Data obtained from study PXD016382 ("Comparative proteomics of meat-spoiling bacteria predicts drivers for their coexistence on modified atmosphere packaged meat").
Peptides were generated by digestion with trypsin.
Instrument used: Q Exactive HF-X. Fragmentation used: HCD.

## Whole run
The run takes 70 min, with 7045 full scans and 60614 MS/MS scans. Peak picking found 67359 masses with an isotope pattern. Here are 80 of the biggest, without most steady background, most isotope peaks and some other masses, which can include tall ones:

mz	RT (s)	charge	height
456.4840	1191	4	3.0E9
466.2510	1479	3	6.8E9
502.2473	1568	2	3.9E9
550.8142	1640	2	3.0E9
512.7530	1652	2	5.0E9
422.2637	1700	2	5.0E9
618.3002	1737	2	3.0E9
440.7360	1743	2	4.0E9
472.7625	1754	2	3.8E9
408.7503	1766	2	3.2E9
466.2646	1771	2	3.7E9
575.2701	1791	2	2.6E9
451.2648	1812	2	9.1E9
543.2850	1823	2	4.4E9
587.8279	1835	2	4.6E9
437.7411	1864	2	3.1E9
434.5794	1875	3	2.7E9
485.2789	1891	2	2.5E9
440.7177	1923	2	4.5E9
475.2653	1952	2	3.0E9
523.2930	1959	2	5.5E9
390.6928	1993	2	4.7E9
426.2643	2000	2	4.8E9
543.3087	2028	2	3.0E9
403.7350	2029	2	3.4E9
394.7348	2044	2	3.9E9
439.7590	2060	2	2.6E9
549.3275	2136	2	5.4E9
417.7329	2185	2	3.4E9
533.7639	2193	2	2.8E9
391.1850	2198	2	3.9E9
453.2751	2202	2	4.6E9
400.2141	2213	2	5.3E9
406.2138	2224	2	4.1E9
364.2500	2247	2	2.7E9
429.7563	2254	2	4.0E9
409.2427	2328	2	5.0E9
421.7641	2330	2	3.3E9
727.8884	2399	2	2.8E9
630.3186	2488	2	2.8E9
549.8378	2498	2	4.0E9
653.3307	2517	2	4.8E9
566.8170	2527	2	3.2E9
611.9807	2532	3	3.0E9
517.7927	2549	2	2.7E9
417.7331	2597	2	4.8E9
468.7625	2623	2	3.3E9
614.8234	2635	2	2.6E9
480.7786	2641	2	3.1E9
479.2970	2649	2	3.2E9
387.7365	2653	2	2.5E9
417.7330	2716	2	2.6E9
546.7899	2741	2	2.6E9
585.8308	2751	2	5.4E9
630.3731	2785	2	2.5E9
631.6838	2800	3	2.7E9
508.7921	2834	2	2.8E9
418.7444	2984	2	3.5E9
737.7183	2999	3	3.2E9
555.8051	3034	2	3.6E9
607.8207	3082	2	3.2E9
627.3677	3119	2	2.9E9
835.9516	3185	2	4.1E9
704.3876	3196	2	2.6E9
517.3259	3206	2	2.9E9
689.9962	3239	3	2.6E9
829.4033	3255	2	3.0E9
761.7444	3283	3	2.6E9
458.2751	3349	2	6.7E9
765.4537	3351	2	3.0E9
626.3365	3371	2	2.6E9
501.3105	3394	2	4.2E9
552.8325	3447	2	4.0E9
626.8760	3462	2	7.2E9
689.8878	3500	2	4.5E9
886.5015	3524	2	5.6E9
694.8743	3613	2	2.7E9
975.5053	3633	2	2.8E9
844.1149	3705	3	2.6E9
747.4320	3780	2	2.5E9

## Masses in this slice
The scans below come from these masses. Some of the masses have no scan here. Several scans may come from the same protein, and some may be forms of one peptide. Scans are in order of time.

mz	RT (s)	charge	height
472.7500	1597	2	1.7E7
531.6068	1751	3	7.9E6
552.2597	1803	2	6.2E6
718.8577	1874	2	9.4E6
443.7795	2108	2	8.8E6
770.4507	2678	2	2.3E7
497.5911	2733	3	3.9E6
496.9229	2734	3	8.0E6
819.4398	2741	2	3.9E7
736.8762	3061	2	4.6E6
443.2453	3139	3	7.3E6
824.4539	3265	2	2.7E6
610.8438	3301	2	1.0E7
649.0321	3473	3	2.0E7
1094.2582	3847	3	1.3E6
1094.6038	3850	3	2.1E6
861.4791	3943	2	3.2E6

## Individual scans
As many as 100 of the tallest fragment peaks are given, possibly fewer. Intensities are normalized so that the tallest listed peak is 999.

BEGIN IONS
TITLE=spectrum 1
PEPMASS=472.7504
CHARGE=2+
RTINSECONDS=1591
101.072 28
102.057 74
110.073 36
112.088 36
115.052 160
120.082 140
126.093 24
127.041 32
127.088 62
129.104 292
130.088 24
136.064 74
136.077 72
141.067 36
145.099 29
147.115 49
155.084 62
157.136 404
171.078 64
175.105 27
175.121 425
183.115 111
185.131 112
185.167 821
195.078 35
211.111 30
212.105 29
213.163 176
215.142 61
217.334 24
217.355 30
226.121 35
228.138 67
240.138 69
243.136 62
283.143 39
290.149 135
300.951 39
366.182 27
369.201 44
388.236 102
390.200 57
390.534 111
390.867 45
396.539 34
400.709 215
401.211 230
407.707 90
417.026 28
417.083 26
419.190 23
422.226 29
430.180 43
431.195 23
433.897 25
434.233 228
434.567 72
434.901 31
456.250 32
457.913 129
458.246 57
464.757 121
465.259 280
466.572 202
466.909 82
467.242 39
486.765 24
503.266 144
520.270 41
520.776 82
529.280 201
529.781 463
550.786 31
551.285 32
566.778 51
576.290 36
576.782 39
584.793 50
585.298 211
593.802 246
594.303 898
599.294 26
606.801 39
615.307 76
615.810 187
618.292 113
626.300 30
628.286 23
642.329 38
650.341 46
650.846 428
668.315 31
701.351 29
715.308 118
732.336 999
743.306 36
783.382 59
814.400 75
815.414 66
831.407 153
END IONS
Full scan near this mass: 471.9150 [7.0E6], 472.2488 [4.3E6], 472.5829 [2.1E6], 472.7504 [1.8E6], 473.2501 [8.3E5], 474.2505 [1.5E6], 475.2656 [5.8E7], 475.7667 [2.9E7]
Peak annotations: 175.121 = y1 +R | 388.236 = y3 +NV | 503.266 = y4 +D | 618.292 = y5 +D | 732.336 = y6 +N | 831.407 = y7 +V | 213.163 = b2 +LV | 715.308 = y6-NH3 | 185.167 = a2 | 112.088 = imm. R-NH3
Shortlist:
* LVNDDNVR - 99%
From: ATP-binding protein (KIJ12_01820, A0A9Q3XSH8)

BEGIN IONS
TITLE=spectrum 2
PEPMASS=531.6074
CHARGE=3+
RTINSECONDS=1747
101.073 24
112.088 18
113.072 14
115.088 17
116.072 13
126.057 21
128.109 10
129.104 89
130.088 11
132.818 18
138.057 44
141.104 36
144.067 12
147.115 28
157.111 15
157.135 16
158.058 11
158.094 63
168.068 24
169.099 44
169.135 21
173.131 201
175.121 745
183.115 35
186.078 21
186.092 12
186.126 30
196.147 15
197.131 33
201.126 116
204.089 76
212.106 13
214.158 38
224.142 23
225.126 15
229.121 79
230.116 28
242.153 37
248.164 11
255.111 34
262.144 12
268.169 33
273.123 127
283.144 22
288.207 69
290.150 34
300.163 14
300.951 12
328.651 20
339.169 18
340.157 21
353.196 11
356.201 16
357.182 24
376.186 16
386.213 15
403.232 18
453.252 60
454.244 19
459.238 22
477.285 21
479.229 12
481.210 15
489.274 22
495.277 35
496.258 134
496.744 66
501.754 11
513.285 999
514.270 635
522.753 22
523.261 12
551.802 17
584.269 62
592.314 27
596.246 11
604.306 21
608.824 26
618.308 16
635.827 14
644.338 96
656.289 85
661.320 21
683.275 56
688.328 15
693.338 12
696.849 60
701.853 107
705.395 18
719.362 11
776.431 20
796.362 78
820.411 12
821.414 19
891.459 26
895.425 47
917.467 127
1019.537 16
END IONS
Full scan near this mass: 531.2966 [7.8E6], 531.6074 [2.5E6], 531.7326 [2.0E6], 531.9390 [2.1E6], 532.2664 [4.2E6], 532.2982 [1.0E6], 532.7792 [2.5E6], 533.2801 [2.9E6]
Peak annotations: 175.121 = y1 +R | 477.285 = y4 +SSK | 592.314 = y5 +D | 705.395 = y6 +L | 353.196 = y6 2+ | 776.431 = y7 +A | 891.459 = y8 +D | 1019.537 = y9 +Q | 604.306 = y11 2+ +ST | 661.320 = y12 2+ +N | 696.849 = y13 2+ +A | 201.126 = b2 +TV | 386.213 = b4 +AN | 157.111 = y1-H2O | 158.094 = y1-NH3 | 501.754 = y9-NH3 2+ | 688.328 = y13-NH3 2+ | 183.115 = b2-H2O | 173.131 = a2 | 255.111 = internal-ANS-H2O | 273.123 = internal-ANS | 101.073 = imm. Q | 112.088 = imm. R-NH3
Shortlist:
* TVANSTQDALDSSKR - 99%
From: ATP-binding protein (KIJ12_01820, A0A9Q3XSH8)

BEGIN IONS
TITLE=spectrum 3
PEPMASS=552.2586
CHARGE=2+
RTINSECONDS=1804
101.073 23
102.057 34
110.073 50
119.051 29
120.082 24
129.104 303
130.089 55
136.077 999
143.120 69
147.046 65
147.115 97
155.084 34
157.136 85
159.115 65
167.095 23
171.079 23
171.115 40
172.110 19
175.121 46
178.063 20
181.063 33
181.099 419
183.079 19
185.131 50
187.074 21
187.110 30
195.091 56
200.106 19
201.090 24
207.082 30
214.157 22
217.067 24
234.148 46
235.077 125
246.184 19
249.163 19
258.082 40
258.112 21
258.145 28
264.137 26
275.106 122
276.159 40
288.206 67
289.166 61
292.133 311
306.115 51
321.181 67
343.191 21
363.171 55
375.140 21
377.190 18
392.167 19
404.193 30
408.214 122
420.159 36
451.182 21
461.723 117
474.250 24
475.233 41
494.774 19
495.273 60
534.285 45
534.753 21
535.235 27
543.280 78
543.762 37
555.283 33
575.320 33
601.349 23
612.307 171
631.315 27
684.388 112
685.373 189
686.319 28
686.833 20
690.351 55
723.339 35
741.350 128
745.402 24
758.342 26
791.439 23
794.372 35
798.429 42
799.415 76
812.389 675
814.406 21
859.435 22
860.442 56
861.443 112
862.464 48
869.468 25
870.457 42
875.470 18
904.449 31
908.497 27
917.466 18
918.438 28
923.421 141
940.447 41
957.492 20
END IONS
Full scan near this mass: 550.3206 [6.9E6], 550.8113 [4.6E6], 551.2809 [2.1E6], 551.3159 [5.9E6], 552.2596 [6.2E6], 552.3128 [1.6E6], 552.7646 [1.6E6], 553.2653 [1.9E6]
Peak annotations: 147.115 = y1 +K | 234.148 = y2 +S | 321.181 = y3 +S | 408.214 = y4 +S | 555.283 = y5 +F | 612.307 = y6 +G | 741.350 = y7 +E | 812.389 = y8 +A | 940.447 = y9 +Q | 292.133 = b2 +YQ | 363.171 = b3 +A | 129.104 = y1-H2O | 130.089 = y1-NH3 | 723.339 = y7-H2O | 794.372 = y8-H2O | 923.421 = y9-NH3 | 461.723 = y9-H2O 2+ | 275.106 = b2-NH3 | 264.137 = a2 | 172.110 = internal-QA-CO | 183.079 = internal-AE-H2O | 187.074 = internal-EG | 200.106 = internal-QA | 201.090 = internal-AE | 258.112 = internal-AEG | 101.073 = imm. Q | 102.057 = imm. E | 120.082 = imm. F | 136.077 = imm. Y
Shortlist:
* YQAEGFSSSK - 99%
From: ATP-binding protein (KIJ12_01820, A0A9Q3XSH8)
Looks chimeric with: M[Oxidation]SANPIANGGR [z=2] - 175.121 = y1 | 235.077 = b2 | 289.166 = y3 | 306.115 = b3 | 420.159 = b4 | 474.250 = y5 | 684.388 = y7 | 798.429 = y8 | 869.468 = y9

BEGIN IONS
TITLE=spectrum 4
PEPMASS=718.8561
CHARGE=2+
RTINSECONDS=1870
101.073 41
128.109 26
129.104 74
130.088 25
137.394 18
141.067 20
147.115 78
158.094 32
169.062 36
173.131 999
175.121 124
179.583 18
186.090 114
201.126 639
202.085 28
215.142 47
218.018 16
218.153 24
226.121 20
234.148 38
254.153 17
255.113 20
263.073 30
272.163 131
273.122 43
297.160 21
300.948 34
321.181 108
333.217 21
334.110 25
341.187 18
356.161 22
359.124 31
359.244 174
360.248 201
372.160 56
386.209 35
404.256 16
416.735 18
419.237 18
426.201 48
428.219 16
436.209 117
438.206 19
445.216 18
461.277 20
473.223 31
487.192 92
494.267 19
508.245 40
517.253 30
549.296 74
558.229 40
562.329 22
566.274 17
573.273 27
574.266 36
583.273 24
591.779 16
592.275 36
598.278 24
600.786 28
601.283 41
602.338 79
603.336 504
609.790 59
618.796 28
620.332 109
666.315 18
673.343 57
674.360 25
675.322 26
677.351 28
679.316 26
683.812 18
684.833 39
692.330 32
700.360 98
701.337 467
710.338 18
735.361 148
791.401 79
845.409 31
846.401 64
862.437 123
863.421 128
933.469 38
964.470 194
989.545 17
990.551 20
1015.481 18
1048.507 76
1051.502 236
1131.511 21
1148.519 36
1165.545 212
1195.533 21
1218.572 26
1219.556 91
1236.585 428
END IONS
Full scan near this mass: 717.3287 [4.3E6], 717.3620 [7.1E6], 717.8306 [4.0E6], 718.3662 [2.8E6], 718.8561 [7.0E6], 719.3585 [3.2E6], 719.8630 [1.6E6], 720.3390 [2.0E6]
Against scan 2, this peptide measures about 156.10 Da lighter. The peaks in common include scan 2's b2 and b4. Shifted by that mass: that scan's y4 to 321.181 (y3 here), y5 to 436.209 (y4 here), y6 to 549.296 (y5 here), y7 to 620.332 (y6 here), y8 to 735.361 (y7 here).
Peak annotations: 147.115 = y1 +K | 234.148 = y2 +S | 321.181 = y3 +S | 436.209 = y4 +D | 549.296 = y5 +L | 620.332 = y6 +A | 735.361 = y7 +D | 863.421 = y8 +Q | 964.470 = y9 +T | 1051.502 = y10 +S | 1165.545 = y11 +N | 583.273 = y11 2+ | 1236.585 = y12 +A | 618.796 = y12 2+ | 201.126 = b2 +TV | 272.163 = b3 +A | 386.209 = b4 +N | 129.104 = y1-H2O | 130.088 = y1-NH3 | 845.409 = y8-H2O | 846.401 = y8-NH3 | 517.253 = y10-H2O 2+ | 1148.519 = y11-NH3 | 1218.572 = y12-H2O | 1219.556 = y12-NH3 | 609.790 = y12-H2O 2+ | 254.153 = b3-H2O | 173.131 = a2 | 710.338 = precursor-NH3 2+ | 158.094 = internal-AN-CO | 186.090 = internal-AN | 202.085 = internal-NS | 255.113 = internal-ANS-H2O | 273.122 = internal-ANS | 428.219 = internal-QDAL | 101.073 = imm. Q
Shortlist:
* TVANSTQDALDSSK - 99%
From: ATP-binding protein (KIJ12_01820, A0A9Q3XSH8)
Looks chimeric with: EIM[Oxidation]DAANDTGASVK [z=2] - 333.217 = y3 | 404.256 = y4 | 461.277 = y5 | 562.329 = y6 | 677.351 = y7 | 791.401 = y8 | 862.437 = y9 | 933.469 = y10 | 1048.507 = y11 | 1195.533 = y12

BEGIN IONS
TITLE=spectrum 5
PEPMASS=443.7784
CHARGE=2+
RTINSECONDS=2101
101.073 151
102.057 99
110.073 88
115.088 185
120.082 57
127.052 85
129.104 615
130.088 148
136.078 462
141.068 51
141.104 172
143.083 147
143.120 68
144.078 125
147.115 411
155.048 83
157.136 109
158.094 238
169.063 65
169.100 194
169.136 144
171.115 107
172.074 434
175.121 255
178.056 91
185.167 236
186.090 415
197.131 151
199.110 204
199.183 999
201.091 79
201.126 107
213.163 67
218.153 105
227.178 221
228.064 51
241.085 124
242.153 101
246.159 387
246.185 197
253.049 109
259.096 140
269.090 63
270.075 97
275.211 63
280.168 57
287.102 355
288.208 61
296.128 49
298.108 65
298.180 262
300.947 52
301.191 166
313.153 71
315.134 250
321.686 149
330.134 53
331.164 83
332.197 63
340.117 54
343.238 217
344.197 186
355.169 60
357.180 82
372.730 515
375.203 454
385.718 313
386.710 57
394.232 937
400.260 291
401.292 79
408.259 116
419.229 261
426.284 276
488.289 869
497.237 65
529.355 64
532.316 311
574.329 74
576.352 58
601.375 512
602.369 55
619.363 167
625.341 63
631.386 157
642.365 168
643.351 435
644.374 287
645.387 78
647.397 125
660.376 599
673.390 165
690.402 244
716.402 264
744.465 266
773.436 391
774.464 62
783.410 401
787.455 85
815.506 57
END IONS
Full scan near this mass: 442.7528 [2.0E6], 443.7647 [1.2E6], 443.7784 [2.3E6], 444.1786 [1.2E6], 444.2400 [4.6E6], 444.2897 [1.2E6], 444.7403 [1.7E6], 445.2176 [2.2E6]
Peak annotations: 147.115 = y1 +K | 218.153 = y2 +A | 332.197 = y3 +N | 419.229 = y4 +S | 532.316 = y5 +L | 660.376 = y6 +Q | 227.178 = b2 +II | 129.104 = y1-H2O | 130.088 = y1-NH3 | 201.126 = y2-NH3 | 642.365 = y6-H2O | 643.351 = y6-NH3 | 321.686 = y6-H2O 2+ | 199.183 = a2 | 101.073 = imm. Q
Shortlist:
* IIQLSNAK - 99%
From: ATP-binding protein (KIJ12_01820, A0A9Q3XSH8)
Looks chimeric with: NGDILEAR [z=2] - 172.074 = b2 | 175.121 = y1 | 246.159 = y2 | 287.102 = b3 | 375.203 = y3 | 488.289 = y4 | 601.375 = y5 | 716.402 = y6

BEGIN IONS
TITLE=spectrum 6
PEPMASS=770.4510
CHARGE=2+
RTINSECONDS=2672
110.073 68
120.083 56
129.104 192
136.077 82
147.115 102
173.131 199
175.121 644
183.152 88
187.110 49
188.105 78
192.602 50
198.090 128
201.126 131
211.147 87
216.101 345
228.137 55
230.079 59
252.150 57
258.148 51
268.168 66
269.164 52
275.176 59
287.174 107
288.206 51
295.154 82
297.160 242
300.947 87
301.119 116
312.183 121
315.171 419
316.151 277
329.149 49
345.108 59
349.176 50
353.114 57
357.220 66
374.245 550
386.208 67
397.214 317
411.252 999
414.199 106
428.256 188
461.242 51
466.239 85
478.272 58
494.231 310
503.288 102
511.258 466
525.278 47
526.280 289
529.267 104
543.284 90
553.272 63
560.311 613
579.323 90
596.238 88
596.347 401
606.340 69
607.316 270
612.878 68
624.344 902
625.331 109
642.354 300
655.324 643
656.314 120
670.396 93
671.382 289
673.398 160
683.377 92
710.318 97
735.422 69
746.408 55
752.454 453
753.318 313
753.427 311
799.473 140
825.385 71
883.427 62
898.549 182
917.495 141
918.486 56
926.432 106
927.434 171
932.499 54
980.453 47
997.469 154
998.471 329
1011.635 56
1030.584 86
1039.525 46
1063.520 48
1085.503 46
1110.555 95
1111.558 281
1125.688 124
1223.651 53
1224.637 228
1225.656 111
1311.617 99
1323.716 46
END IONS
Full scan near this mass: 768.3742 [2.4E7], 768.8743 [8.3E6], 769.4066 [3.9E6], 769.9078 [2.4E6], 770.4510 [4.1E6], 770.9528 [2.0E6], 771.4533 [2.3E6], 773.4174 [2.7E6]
Peak annotations: 147.115 = y1 +K | 275.176 = y2 +Q | 461.242 = y4 +GE | 671.382 = y6 +PI | 799.473 = y7 +K | 898.549 = y8 +V | 1011.635 = y9 +I | 1125.688 = y10 +N | 612.878 = y11 2+ +V | 670.396 = y12 2+ +D | 201.126 = b2 +SI | 529.267 = b5 +DVN | 642.354 = b6 +I | 129.104 = y1-H2O | 258.148 = y2-NH3 | 386.208 = y3-H2O | 397.214 = b4-H2O | 511.258 = b5-H2O | 624.344 = b6-H2O | 625.331 = b6-NH3 | 173.131 = a2 | 268.168 = internal-PIG | 329.149 = internal-DVN | 525.278 = internal-PIGEQ
Shortlist:
* SIDVNIVKPIGEQK - 99%
From: ATP-binding protein (KIJ12_01820, A0A9Q3XSH8)
Looks chimeric with: NTVIIATSNAGFSDK [z=2] - 216.101 = b2 | 315.171 = b3 | 349.176 = y3 | 428.256 = b4 | 553.272 = y5 | 825.385 = y8 | 926.432 = y9 | 997.469 = y10 | 1110.555 = y11 | 1223.651 = y12

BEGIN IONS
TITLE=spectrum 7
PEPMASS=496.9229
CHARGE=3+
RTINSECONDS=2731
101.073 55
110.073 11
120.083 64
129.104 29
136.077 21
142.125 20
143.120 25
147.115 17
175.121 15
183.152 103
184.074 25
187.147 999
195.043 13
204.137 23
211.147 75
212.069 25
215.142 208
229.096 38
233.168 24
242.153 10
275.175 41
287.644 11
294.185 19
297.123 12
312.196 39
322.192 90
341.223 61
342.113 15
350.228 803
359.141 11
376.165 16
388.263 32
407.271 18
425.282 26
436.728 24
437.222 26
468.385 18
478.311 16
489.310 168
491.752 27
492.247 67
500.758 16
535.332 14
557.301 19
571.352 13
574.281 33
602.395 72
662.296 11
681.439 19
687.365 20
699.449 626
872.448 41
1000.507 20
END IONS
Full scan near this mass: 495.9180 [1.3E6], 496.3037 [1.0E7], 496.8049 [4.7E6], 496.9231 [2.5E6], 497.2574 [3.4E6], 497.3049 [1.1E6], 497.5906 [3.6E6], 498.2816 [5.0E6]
Peak annotations: 175.121 = y1 +R | 322.192 = y2 +F | 437.222 = y3 +D | 574.281 = y4 +H | 287.644 = y4 2+ | 687.365 = y5 +L | 872.448 = y7 +GQ | 436.728 = y7 2+ | 1000.507 = y8 +Q | 500.758 = y8 2+ | 557.301 = y9 2+ +I | 229.096 = b2 +NN | 376.165 = b3 +F | 491.752 = y8-H2O 2+ | 492.247 = y8-NH3 2+ | 212.069 = b2-NH3 | 359.141 = b3-NH3 | 101.073 = imm. Q | 110.073 = imm. H | 120.083 = imm. F
Shortlist:
* NNFIQGQLHDFR - 90%
From: ATP-binding protein (KIJ12_01820, A0A9Q3XSH8)

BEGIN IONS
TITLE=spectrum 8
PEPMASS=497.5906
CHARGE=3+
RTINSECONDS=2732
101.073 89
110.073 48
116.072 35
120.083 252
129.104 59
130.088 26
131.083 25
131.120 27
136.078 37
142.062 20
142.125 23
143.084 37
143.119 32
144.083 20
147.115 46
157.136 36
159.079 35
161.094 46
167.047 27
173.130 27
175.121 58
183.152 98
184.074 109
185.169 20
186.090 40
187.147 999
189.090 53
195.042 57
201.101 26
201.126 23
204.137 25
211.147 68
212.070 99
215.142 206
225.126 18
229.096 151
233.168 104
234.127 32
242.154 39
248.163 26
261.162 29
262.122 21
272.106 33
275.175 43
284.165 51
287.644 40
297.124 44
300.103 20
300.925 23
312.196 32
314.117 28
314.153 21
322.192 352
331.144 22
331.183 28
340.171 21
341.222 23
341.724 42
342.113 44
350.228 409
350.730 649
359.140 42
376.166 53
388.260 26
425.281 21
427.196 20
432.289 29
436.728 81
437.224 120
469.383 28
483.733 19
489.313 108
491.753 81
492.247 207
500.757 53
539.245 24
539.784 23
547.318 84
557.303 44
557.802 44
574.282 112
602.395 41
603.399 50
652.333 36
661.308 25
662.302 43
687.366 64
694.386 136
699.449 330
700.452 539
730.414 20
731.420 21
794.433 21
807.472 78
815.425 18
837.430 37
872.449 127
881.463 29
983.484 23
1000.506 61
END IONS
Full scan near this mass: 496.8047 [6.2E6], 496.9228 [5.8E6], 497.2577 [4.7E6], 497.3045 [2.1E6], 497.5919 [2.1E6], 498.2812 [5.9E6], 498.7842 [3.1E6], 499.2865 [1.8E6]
Peak annotations: 175.121 = y1 +R | 322.192 = y2 +F | 437.224 = y3 +D | 574.282 = y4 +H | 287.644 = y4 2+ | 687.366 = y5 +L | 815.425 = y6 +Q | 872.449 = y7 +G | 436.728 = y7 2+ | 1000.506 = y8 +Q | 500.757 = y8 2+ | 557.303 = y9 2+ +I | 229.096 = b2 +NN | 376.166 = b3 +F | 983.484 = y8-NH3 | 491.753 = y8-H2O 2+ | 492.247 = y8-NH3 2+ | 212.070 = b2-NH3 | 359.140 = b3-NH3 | 201.101 = a2 | 314.153 = internal-QGQ | 101.073 = imm. Q | 110.073 = imm. H | 120.083 = imm. F | 557.802 = y9 2+ isotope
Shortlist:
* NNFIQGQLHDFR picked at isotope +2 - 99%
From: ATP-binding protein (KIJ12_01820, A0A9Q3XSH8)

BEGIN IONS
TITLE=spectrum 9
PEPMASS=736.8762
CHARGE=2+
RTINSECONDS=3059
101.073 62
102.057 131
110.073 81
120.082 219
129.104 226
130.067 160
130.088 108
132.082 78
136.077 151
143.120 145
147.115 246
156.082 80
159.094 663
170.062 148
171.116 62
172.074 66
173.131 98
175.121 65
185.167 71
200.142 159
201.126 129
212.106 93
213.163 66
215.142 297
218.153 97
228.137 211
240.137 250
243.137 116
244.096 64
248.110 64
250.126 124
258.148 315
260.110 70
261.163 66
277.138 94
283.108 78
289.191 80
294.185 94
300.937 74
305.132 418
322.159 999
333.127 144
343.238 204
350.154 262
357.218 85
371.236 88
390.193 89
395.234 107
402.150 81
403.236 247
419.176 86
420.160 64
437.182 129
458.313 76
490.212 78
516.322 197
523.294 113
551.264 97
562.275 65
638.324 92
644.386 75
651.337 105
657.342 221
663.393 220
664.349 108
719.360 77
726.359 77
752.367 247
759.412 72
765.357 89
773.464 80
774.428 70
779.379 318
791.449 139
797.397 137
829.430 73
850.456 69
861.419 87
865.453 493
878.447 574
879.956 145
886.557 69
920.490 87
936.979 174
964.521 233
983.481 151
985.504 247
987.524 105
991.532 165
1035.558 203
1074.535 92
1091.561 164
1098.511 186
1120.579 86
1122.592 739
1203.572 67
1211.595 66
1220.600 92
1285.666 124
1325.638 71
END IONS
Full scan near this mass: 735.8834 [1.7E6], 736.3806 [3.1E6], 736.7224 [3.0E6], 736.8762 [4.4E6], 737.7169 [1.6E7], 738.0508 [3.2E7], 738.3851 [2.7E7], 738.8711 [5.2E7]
Peak annotations: 147.115 = y1 +K | 294.185 = y2 +F | 395.234 = y3 +T | 523.294 = y4 +Q | 638.324 = y5 +D | 752.367 = y6 +N | 865.453 = y7 +L | 964.521 = y8 +V | 1035.558 = y9 +A | 1122.592 = y10 +S | 1285.666 = y11 +Y | 350.154 = b2 +WY | 1325.638 = b11 | 129.104 = y1-H2O | 130.088 = y1-NH3 | 419.176 = b3-H2O | 490.212 = b4-H2O | 322.159 = a2 | 240.137 = internal-SAV-H2O | 258.148 = internal-SAV | 371.236 = internal-SAVL | 101.073 = imm. Q | 120.082 = imm. F | 136.077 = imm. Y | 159.094 = imm. W
Shortlist:
* WYSAVLNDQTFK picked at isotope +1 - 99%
From: ATP-binding protein (KIJ12_01820, A0A9Q3XSH8)

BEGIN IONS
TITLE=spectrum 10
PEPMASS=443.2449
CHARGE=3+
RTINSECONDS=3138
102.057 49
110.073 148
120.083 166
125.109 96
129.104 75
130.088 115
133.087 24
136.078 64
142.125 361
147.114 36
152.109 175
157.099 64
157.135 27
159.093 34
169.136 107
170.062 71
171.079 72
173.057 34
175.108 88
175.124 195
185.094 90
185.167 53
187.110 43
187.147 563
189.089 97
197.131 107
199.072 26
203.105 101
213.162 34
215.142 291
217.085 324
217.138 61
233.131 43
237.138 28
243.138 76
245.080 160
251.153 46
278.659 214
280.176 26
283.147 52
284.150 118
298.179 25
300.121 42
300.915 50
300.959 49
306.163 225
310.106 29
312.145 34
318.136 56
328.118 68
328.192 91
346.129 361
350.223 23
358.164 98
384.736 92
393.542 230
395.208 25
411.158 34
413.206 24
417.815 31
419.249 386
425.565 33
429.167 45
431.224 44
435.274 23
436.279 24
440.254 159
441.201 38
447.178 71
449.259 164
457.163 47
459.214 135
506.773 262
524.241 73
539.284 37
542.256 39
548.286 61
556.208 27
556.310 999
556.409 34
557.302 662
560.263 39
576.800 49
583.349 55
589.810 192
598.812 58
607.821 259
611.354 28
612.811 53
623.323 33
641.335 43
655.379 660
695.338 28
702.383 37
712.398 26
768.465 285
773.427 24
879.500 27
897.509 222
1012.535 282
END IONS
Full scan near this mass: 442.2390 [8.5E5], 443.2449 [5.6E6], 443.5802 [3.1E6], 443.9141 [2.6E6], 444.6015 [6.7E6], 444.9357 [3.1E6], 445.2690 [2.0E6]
Peak annotations: 175.124 = y1 +R | 306.163 = y2 +M | 419.249 = y3 +L | 556.310 = y4 +H | 278.659 = y4 2+ | 655.379 = y5 +V | 328.192 = y5 2+ | 768.465 = y6 +L | 384.736 = y6 2+ | 897.509 = y7 +E | 449.259 = y7 2+ | 1012.535 = y8 +D | 506.773 = y8 2+ | 557.302 = y9 2+ +T | 607.821 = y10 2+ +T | 215.142 = b2 +LT | 431.224 = b4 +TD | 560.263 = b5 +E | 539.284 = y4-NH3 | 879.500 = y7-H2O | 440.254 = y7-H2O 2+ | 548.286 = y9-H2O 2+ | 598.812 = y10-H2O 2+ | 197.131 = b2-H2O | 298.179 = b3-H2O | 413.206 = b4-H2O | 542.256 = b5-H2O | 187.147 = a2 | 175.108 = internal-TT-CO | 185.094 = internal-TT-H2O | 185.167 = internal-LV-CO | 189.089 = internal-TD-CO | 199.072 = internal-TD-H2O | 203.105 = internal-TT | 213.162 = internal-LV | 217.085 = internal-TD | 237.138 = internal-VH | 243.138 = internal-EL | 245.080 = internal-DE | 251.153 = internal-HL | 300.121 = internal-TTD-H2O | 318.136 = internal-TTD | 328.118 = internal-TDE-H2O | 346.129 = internal-TDE | 350.223 = internal-LVH | 358.164 = internal-DEL | 447.178 = internal-TTDE | 459.214 = internal-TDEL | 102.057 = imm. E | 110.073 = imm. H
Shortlist:
* LTTDELVHLMR - 99%
From: ATP-binding protein (KIJ12_01820, A0A9Q3XSH8)

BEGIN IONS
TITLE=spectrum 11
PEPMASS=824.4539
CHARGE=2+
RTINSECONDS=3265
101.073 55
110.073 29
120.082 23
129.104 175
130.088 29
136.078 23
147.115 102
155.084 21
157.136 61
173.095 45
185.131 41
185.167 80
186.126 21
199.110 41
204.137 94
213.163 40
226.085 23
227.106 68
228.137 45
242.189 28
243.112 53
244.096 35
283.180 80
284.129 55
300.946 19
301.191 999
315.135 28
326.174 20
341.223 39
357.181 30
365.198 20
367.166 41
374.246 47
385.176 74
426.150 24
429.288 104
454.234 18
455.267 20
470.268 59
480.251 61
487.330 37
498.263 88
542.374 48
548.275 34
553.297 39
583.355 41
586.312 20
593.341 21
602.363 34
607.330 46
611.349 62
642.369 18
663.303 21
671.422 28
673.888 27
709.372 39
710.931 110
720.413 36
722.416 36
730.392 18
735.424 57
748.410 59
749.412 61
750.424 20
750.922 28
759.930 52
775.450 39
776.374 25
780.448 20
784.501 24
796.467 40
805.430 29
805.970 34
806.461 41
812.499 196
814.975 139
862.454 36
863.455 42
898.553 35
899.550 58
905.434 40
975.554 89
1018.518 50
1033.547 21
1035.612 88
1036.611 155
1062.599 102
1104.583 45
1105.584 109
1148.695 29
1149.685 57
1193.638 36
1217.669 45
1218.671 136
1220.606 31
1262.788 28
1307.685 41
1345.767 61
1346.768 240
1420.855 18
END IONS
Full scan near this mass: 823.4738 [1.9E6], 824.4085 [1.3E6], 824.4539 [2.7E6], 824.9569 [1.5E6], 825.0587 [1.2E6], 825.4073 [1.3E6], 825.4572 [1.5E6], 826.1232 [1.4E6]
Peak annotations: 147.115 = y1 +K | 374.246 = y3 +NL | 487.330 = y4 +I | 602.363 = y5 +D | 812.499 = y7 +PI | 1062.599 = y9 +SY | 1193.638 = y10 +M | 1307.685 = y11 +N | 213.163 = b2 +LV | 341.223 = b3 +Q | 455.267 = b4 +N | 586.312 = b5 +M | 129.104 = y1-H2O | 130.088 = y1-NH3 | 242.189 = y2-H2O | 709.372 = y12-H2O 2+ | 185.167 = a2 | 101.073 = imm. Q | 136.078 = imm. Y
Shortlist:
* LVQNMSYPIDINLK - 99%
From: ATP-binding protein (KIJ12_01820, A0A9Q3XSH8)

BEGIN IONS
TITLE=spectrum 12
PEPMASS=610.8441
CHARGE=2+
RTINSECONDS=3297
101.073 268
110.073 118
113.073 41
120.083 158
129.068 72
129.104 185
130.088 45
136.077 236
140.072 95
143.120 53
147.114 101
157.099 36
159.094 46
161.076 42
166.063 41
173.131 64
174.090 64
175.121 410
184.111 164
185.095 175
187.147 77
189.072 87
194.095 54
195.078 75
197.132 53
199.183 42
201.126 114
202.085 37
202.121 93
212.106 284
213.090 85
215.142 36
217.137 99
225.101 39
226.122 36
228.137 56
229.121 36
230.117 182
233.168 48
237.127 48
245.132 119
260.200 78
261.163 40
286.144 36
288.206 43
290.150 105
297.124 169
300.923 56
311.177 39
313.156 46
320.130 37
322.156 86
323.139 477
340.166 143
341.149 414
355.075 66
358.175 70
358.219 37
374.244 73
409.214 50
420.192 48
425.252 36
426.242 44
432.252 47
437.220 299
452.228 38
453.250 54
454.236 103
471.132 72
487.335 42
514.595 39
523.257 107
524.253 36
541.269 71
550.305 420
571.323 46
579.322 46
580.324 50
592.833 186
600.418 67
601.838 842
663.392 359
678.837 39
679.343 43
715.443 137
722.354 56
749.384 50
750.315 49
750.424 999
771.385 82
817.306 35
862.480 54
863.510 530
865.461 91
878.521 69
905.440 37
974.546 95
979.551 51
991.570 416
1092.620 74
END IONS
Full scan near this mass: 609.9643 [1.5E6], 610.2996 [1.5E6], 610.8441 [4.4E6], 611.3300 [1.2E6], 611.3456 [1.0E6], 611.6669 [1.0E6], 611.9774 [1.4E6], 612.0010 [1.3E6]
Peak annotations: 175.121 = y1 +R | 290.150 = y2 +D | 437.220 = y3 +F | 550.305 = y4 +L | 663.392 = y5 +L | 750.424 = y6 +S | 863.510 = y7 +L | 991.570 = y8 +Q | 1092.620 = y9 +T | 230.117 = b2 +QT | 358.175 = b3 +Q | 420.192 = y3-NH3 | 974.546 = y8-NH3 | 212.106 = b2-H2O | 213.090 = b2-NH3 | 340.166 = b3-H2O | 341.149 = b3-NH3 | 453.250 = b4-H2O | 454.236 = b4-NH3 | 541.269 = b5-NH3 | 101.073 = a1 | 202.121 = a2 | 601.838 = precursor-H2O 2+ | 173.131 = internal-LS-CO | 201.126 = internal-LS | 233.168 = internal-LF-CO | 261.163 = internal-LF | 120.083 = imm. F
Shortlist:
* QTQLSLLFDR - 99%
From: ATP-binding protein (KIJ12_01820, A0A9Q3XSH8)

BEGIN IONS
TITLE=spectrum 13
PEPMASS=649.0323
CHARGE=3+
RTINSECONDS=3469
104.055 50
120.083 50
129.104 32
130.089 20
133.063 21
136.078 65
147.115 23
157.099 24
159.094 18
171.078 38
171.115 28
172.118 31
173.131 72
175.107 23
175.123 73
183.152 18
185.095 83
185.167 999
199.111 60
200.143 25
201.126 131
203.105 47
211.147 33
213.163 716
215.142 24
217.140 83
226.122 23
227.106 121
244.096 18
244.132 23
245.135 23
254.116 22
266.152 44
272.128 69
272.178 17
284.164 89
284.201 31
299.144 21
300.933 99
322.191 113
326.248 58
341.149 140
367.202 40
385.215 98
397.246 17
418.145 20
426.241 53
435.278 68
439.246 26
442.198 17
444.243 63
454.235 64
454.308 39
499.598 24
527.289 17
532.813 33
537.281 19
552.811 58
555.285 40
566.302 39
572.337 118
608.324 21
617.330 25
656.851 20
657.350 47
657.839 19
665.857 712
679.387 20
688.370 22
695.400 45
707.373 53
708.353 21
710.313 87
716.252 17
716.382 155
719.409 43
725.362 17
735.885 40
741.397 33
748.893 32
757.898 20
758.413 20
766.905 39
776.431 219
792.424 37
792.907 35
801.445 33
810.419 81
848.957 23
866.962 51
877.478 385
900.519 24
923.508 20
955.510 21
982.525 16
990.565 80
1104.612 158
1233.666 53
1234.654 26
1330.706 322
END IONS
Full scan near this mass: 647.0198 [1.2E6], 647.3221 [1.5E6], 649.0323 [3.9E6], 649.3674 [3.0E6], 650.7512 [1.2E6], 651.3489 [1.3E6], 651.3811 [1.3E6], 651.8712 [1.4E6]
Peak annotations: 175.123 = y1 +R | 322.191 = y2 +F | 435.278 = y3 +L | 572.337 = y4 +H | 719.409 = y5 +F | 776.431 = y6 +G | 877.478 = y7 +T | 439.246 = y7 2+ | 990.565 = y8 +I | 1104.612 = y9 +N | 552.811 = y9 2+ | 617.330 = y10 2+ +E | 1330.706 = y11 +P | 665.857 = y11 2+ | 716.382 = y12 2+ +T | 766.905 = y13 2+ +T | 810.419 = y14 2+ +S | 866.962 = y15 2+ +L | 213.163 = b2 +LV | 326.248 = b3 +L | 608.324 = y10-H2O 2+ | 656.851 = y11-H2O 2+ | 657.350 = y11-NH3 2+ | 707.373 = y12-H2O 2+ | 757.898 = y13-H2O 2+ | 185.167 = a2 | 171.115 = internal-TP-CO | 173.131 = internal-LS-CO | 185.095 = internal-TT-H2O | 199.111 = internal-TP | 201.126 = internal-LS | 203.105 = internal-TT | 215.142 = internal-IT | 227.106 = internal-PE | 244.096 = internal-EN | 341.149 = internal-PEN | 442.198 = internal-TPEN | 454.235 = internal-PENI | 555.285 = internal-PENIT | 120.083 = imm. F
Shortlist:
* LVLSTTPENITGFHLFR - 99%
From: ATP-binding protein (KIJ12_01820, A0A9Q3XSH8)

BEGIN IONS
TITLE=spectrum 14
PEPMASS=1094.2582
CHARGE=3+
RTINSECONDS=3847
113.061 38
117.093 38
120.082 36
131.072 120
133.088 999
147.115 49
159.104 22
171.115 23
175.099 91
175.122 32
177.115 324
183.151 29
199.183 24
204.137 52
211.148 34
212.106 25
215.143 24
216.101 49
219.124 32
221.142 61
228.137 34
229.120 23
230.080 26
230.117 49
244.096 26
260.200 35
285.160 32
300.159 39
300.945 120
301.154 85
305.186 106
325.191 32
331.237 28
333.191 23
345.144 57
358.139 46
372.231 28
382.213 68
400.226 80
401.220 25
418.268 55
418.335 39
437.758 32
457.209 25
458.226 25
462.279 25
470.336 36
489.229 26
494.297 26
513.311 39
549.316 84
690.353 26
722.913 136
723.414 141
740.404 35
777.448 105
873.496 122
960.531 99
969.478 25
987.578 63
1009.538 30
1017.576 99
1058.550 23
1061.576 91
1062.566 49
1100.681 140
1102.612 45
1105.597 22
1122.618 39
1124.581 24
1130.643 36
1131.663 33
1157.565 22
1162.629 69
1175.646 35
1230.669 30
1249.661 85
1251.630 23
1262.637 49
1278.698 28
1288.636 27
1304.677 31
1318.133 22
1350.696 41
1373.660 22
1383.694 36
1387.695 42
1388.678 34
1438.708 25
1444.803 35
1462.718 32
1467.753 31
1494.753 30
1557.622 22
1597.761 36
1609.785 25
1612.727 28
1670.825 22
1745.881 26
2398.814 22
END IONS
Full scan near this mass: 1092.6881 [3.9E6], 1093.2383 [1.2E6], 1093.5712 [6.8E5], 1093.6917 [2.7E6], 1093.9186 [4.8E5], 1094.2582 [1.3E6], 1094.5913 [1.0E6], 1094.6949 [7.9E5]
Peak annotations: 147.115 = y1 +K | 204.137 = y2 +G | 305.186 = y3 +T | 418.268 = y4 +I | 549.316 = y5 +M | 873.496 = y8 +PNI | 960.531 = y9 +S | 1061.576 = y10 +T | 1162.629 = y11 +T | 1249.661 = y12 +S | 1350.696 = y13 +T | 1494.753 = y15 +GS | 1609.785 = y16 +D | 777.448 = b6 | 437.758 = b7 2+ +P | 987.578 = b8 +L | 494.297 = b8 2+ | 1100.681 = b9 +I | 1444.803 = b12 +TNE | 722.913 = b12 2+ | 325.191 = internal-NPL | 345.144 = internal-TNE | 120.082 = imm. F | 723.414 = b12 2+ isotope
Shortlist:
* RLVFFNPLITNEILDGSTSTTSPNIMITGK picked at isotope +1 - 95%
From: ATP-binding protein (KIJ12_01820, A0A9Q3XSH8)

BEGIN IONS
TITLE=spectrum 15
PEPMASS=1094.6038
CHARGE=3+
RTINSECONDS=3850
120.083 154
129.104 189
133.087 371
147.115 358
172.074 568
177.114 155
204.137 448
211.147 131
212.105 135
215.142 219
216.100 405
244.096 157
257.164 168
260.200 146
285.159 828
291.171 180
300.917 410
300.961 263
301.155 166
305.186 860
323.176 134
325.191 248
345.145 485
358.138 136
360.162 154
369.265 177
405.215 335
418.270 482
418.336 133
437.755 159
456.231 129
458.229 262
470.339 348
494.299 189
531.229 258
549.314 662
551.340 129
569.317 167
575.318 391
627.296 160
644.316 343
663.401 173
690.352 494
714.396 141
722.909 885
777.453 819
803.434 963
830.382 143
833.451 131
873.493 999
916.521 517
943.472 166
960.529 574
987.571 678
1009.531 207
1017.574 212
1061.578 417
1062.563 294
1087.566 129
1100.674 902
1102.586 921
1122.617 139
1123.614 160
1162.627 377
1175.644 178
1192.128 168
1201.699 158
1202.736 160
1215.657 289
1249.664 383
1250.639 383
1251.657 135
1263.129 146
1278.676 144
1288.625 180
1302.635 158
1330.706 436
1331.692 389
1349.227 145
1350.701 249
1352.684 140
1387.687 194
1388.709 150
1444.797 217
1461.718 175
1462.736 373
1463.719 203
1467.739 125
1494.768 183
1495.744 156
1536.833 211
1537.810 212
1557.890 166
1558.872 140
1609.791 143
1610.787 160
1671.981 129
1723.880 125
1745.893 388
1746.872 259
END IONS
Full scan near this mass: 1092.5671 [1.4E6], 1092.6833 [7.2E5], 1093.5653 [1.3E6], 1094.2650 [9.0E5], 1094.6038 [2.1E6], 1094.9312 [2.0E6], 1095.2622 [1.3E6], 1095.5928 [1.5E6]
Peak annotations: 147.115 = y1 +K | 204.137 = y2 +G | 305.186 = y3 +T | 418.270 = y4 +I | 549.314 = y5 +M | 873.493 = y8 +PNI | 960.529 = y9 +S | 1061.578 = y10 +T | 1162.627 = y11 +T | 1249.664 = y12 +S | 1350.701 = y13 +T | 1494.768 = y15 +GS | 1609.791 = y16 +D | 369.265 = b3 +RLV | 663.401 = b5 +FF | 777.453 = b6 +N | 437.755 = b7 2+ +P | 987.571 = b8 +L | 494.299 = b8 2+ | 1100.674 = b9 +I | 1201.699 = b10 +T | 1444.797 = b12 +NE | 722.909 = b12 2+ | 1557.890 = b13 +I | 129.104 = y1-H2O | 714.396 = b12-NH3 2+ | 325.191 = internal-NPL | 345.145 = internal-TNE | 456.231 = internal-PNIM | 458.229 = internal-ITNE | 569.317 = internal-PNIMI | 120.083 = imm. F | 1610.787 = y16 isotope
Shortlist:
* RLVFFNPLITNEILDGSTSTTSPNIMITGK picked at isotope +2 - 99%
From: ATP-binding protein (KIJ12_01820, A0A9Q3XSH8)

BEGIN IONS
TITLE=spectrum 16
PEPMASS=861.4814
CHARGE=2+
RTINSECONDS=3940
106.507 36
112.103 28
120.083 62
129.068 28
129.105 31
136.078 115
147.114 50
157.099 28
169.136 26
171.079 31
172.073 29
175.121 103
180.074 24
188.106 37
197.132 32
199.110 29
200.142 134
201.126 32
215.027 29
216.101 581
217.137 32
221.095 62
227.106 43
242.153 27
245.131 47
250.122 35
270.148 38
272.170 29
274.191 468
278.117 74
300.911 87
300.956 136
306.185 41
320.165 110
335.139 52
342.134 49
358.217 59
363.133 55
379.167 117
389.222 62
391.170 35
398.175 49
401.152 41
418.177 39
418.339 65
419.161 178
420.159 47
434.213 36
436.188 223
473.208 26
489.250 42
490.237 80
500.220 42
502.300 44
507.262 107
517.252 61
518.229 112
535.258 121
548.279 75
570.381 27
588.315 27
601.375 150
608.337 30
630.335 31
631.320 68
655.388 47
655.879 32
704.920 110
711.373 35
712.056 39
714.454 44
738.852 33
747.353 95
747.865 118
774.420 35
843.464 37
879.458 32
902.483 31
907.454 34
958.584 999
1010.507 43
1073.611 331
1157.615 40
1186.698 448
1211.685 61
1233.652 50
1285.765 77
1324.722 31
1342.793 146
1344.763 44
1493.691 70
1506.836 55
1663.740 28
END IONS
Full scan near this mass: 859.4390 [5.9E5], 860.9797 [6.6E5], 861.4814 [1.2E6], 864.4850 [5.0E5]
Peak annotations: 175.121 = y1 +R | 274.191 = y2 +V | 389.222 = y3 +D | 502.300 = y4 +I | 601.375 = y5 +V | 714.454 = y6 +I | 958.584 = y8 +PF | 1073.611 = y9 +D | 1186.698 = y10 +L | 1285.765 = y11 +V | 1342.793 = y12 +G | 216.101 = b2 +TN | 379.167 = b3 +Y | 436.188 = b4 +G | 535.258 = b5 +V | 418.177 = b4-H2O | 419.161 = b4-NH3 | 517.252 = b5-H2O | 518.229 = b5-NH3 | 630.335 = b6-H2O | 631.320 = b6-NH3 | 188.106 = a2 | 507.262 = a5 | 129.105 = internal-GV-CO | 157.099 = internal-GV | 217.137 = internal-PF-CO | 221.095 = internal-YG | 245.131 = internal-PF | 250.122 = internal-NY-CO | 278.117 = internal-NY | 320.165 = internal-YGV | 335.139 = internal-NYG | 358.217 = internal-PFI | 120.083 = imm. F | 136.078 = imm. Y
Shortlist:
* TNYGVLDPFIVIDVR picked at isotope +1 - 99%
From: ATP-binding protein (KIJ12_01820, A0A9Q3XSH8)

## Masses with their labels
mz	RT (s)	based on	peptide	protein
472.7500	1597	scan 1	LVNDDNVR	ATP-binding protein (A0A9Q3XSH8)
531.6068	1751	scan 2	TVANSTQDALDSSKR	ATP-binding protein (A0A9Q3XSH8)
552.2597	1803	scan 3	YQAEGFSSSK	ATP-binding protein (A0A9Q3XSH8)
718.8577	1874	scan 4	TVANSTQDALDSSK	ATP-binding protein (A0A9Q3XSH8)
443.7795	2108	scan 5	IIQLSNAK	ATP-binding protein (A0A9Q3XSH8)
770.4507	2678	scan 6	SIDVNIVKPIGEQK	ATP-binding protein (A0A9Q3XSH8)
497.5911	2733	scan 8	NNFIQGQLHDFR picked at isotope +2	ATP-binding protein (A0A9Q3XSH8)
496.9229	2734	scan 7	NNFIQGQLHDFR	ATP-binding protein (A0A9Q3XSH8)
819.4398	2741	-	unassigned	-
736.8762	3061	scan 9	WYSAVLNDQTFK picked at isotope +1	ATP-binding protein (A0A9Q3XSH8)
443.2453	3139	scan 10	LTTDELVHLMR	ATP-binding protein (A0A9Q3XSH8)
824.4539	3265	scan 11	LVQNMSYPIDINLK	ATP-binding protein (A0A9Q3XSH8)
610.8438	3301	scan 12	QTQLSLLFDR	ATP-binding protein (A0A9Q3XSH8)
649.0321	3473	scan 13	LVLSTTPENITGFHLFR	ATP-binding protein (A0A9Q3XSH8)
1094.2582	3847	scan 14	RLVFFNPLITNEILDGSTSTTSPNIMITGK picked at isotope +1	ATP-binding protein (A0A9Q3XSH8)
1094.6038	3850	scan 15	RLVFFNPLITNEILDGSTSTTSPNIMITGK picked at isotope +2	ATP-binding protein (A0A9Q3XSH8)
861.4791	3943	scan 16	TNYGVLDPFIVIDVR picked at isotope +1	ATP-binding protein (A0A9Q3XSH8)

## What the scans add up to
- Scans 1, 2, 3, 4, 5, 6, 7, 8, 9, 10, 11, 12, 13, 14, 15 and 16: 14 peptides of ATP-binding protein (KIJ12_01820, A0A9Q3XSH8). These scans cover residues 45-54, 181-203, 230-237, 242-272, 303-312, 363-376, 429-472, 487-494, 507-518 and 542-556 of its 840 residues.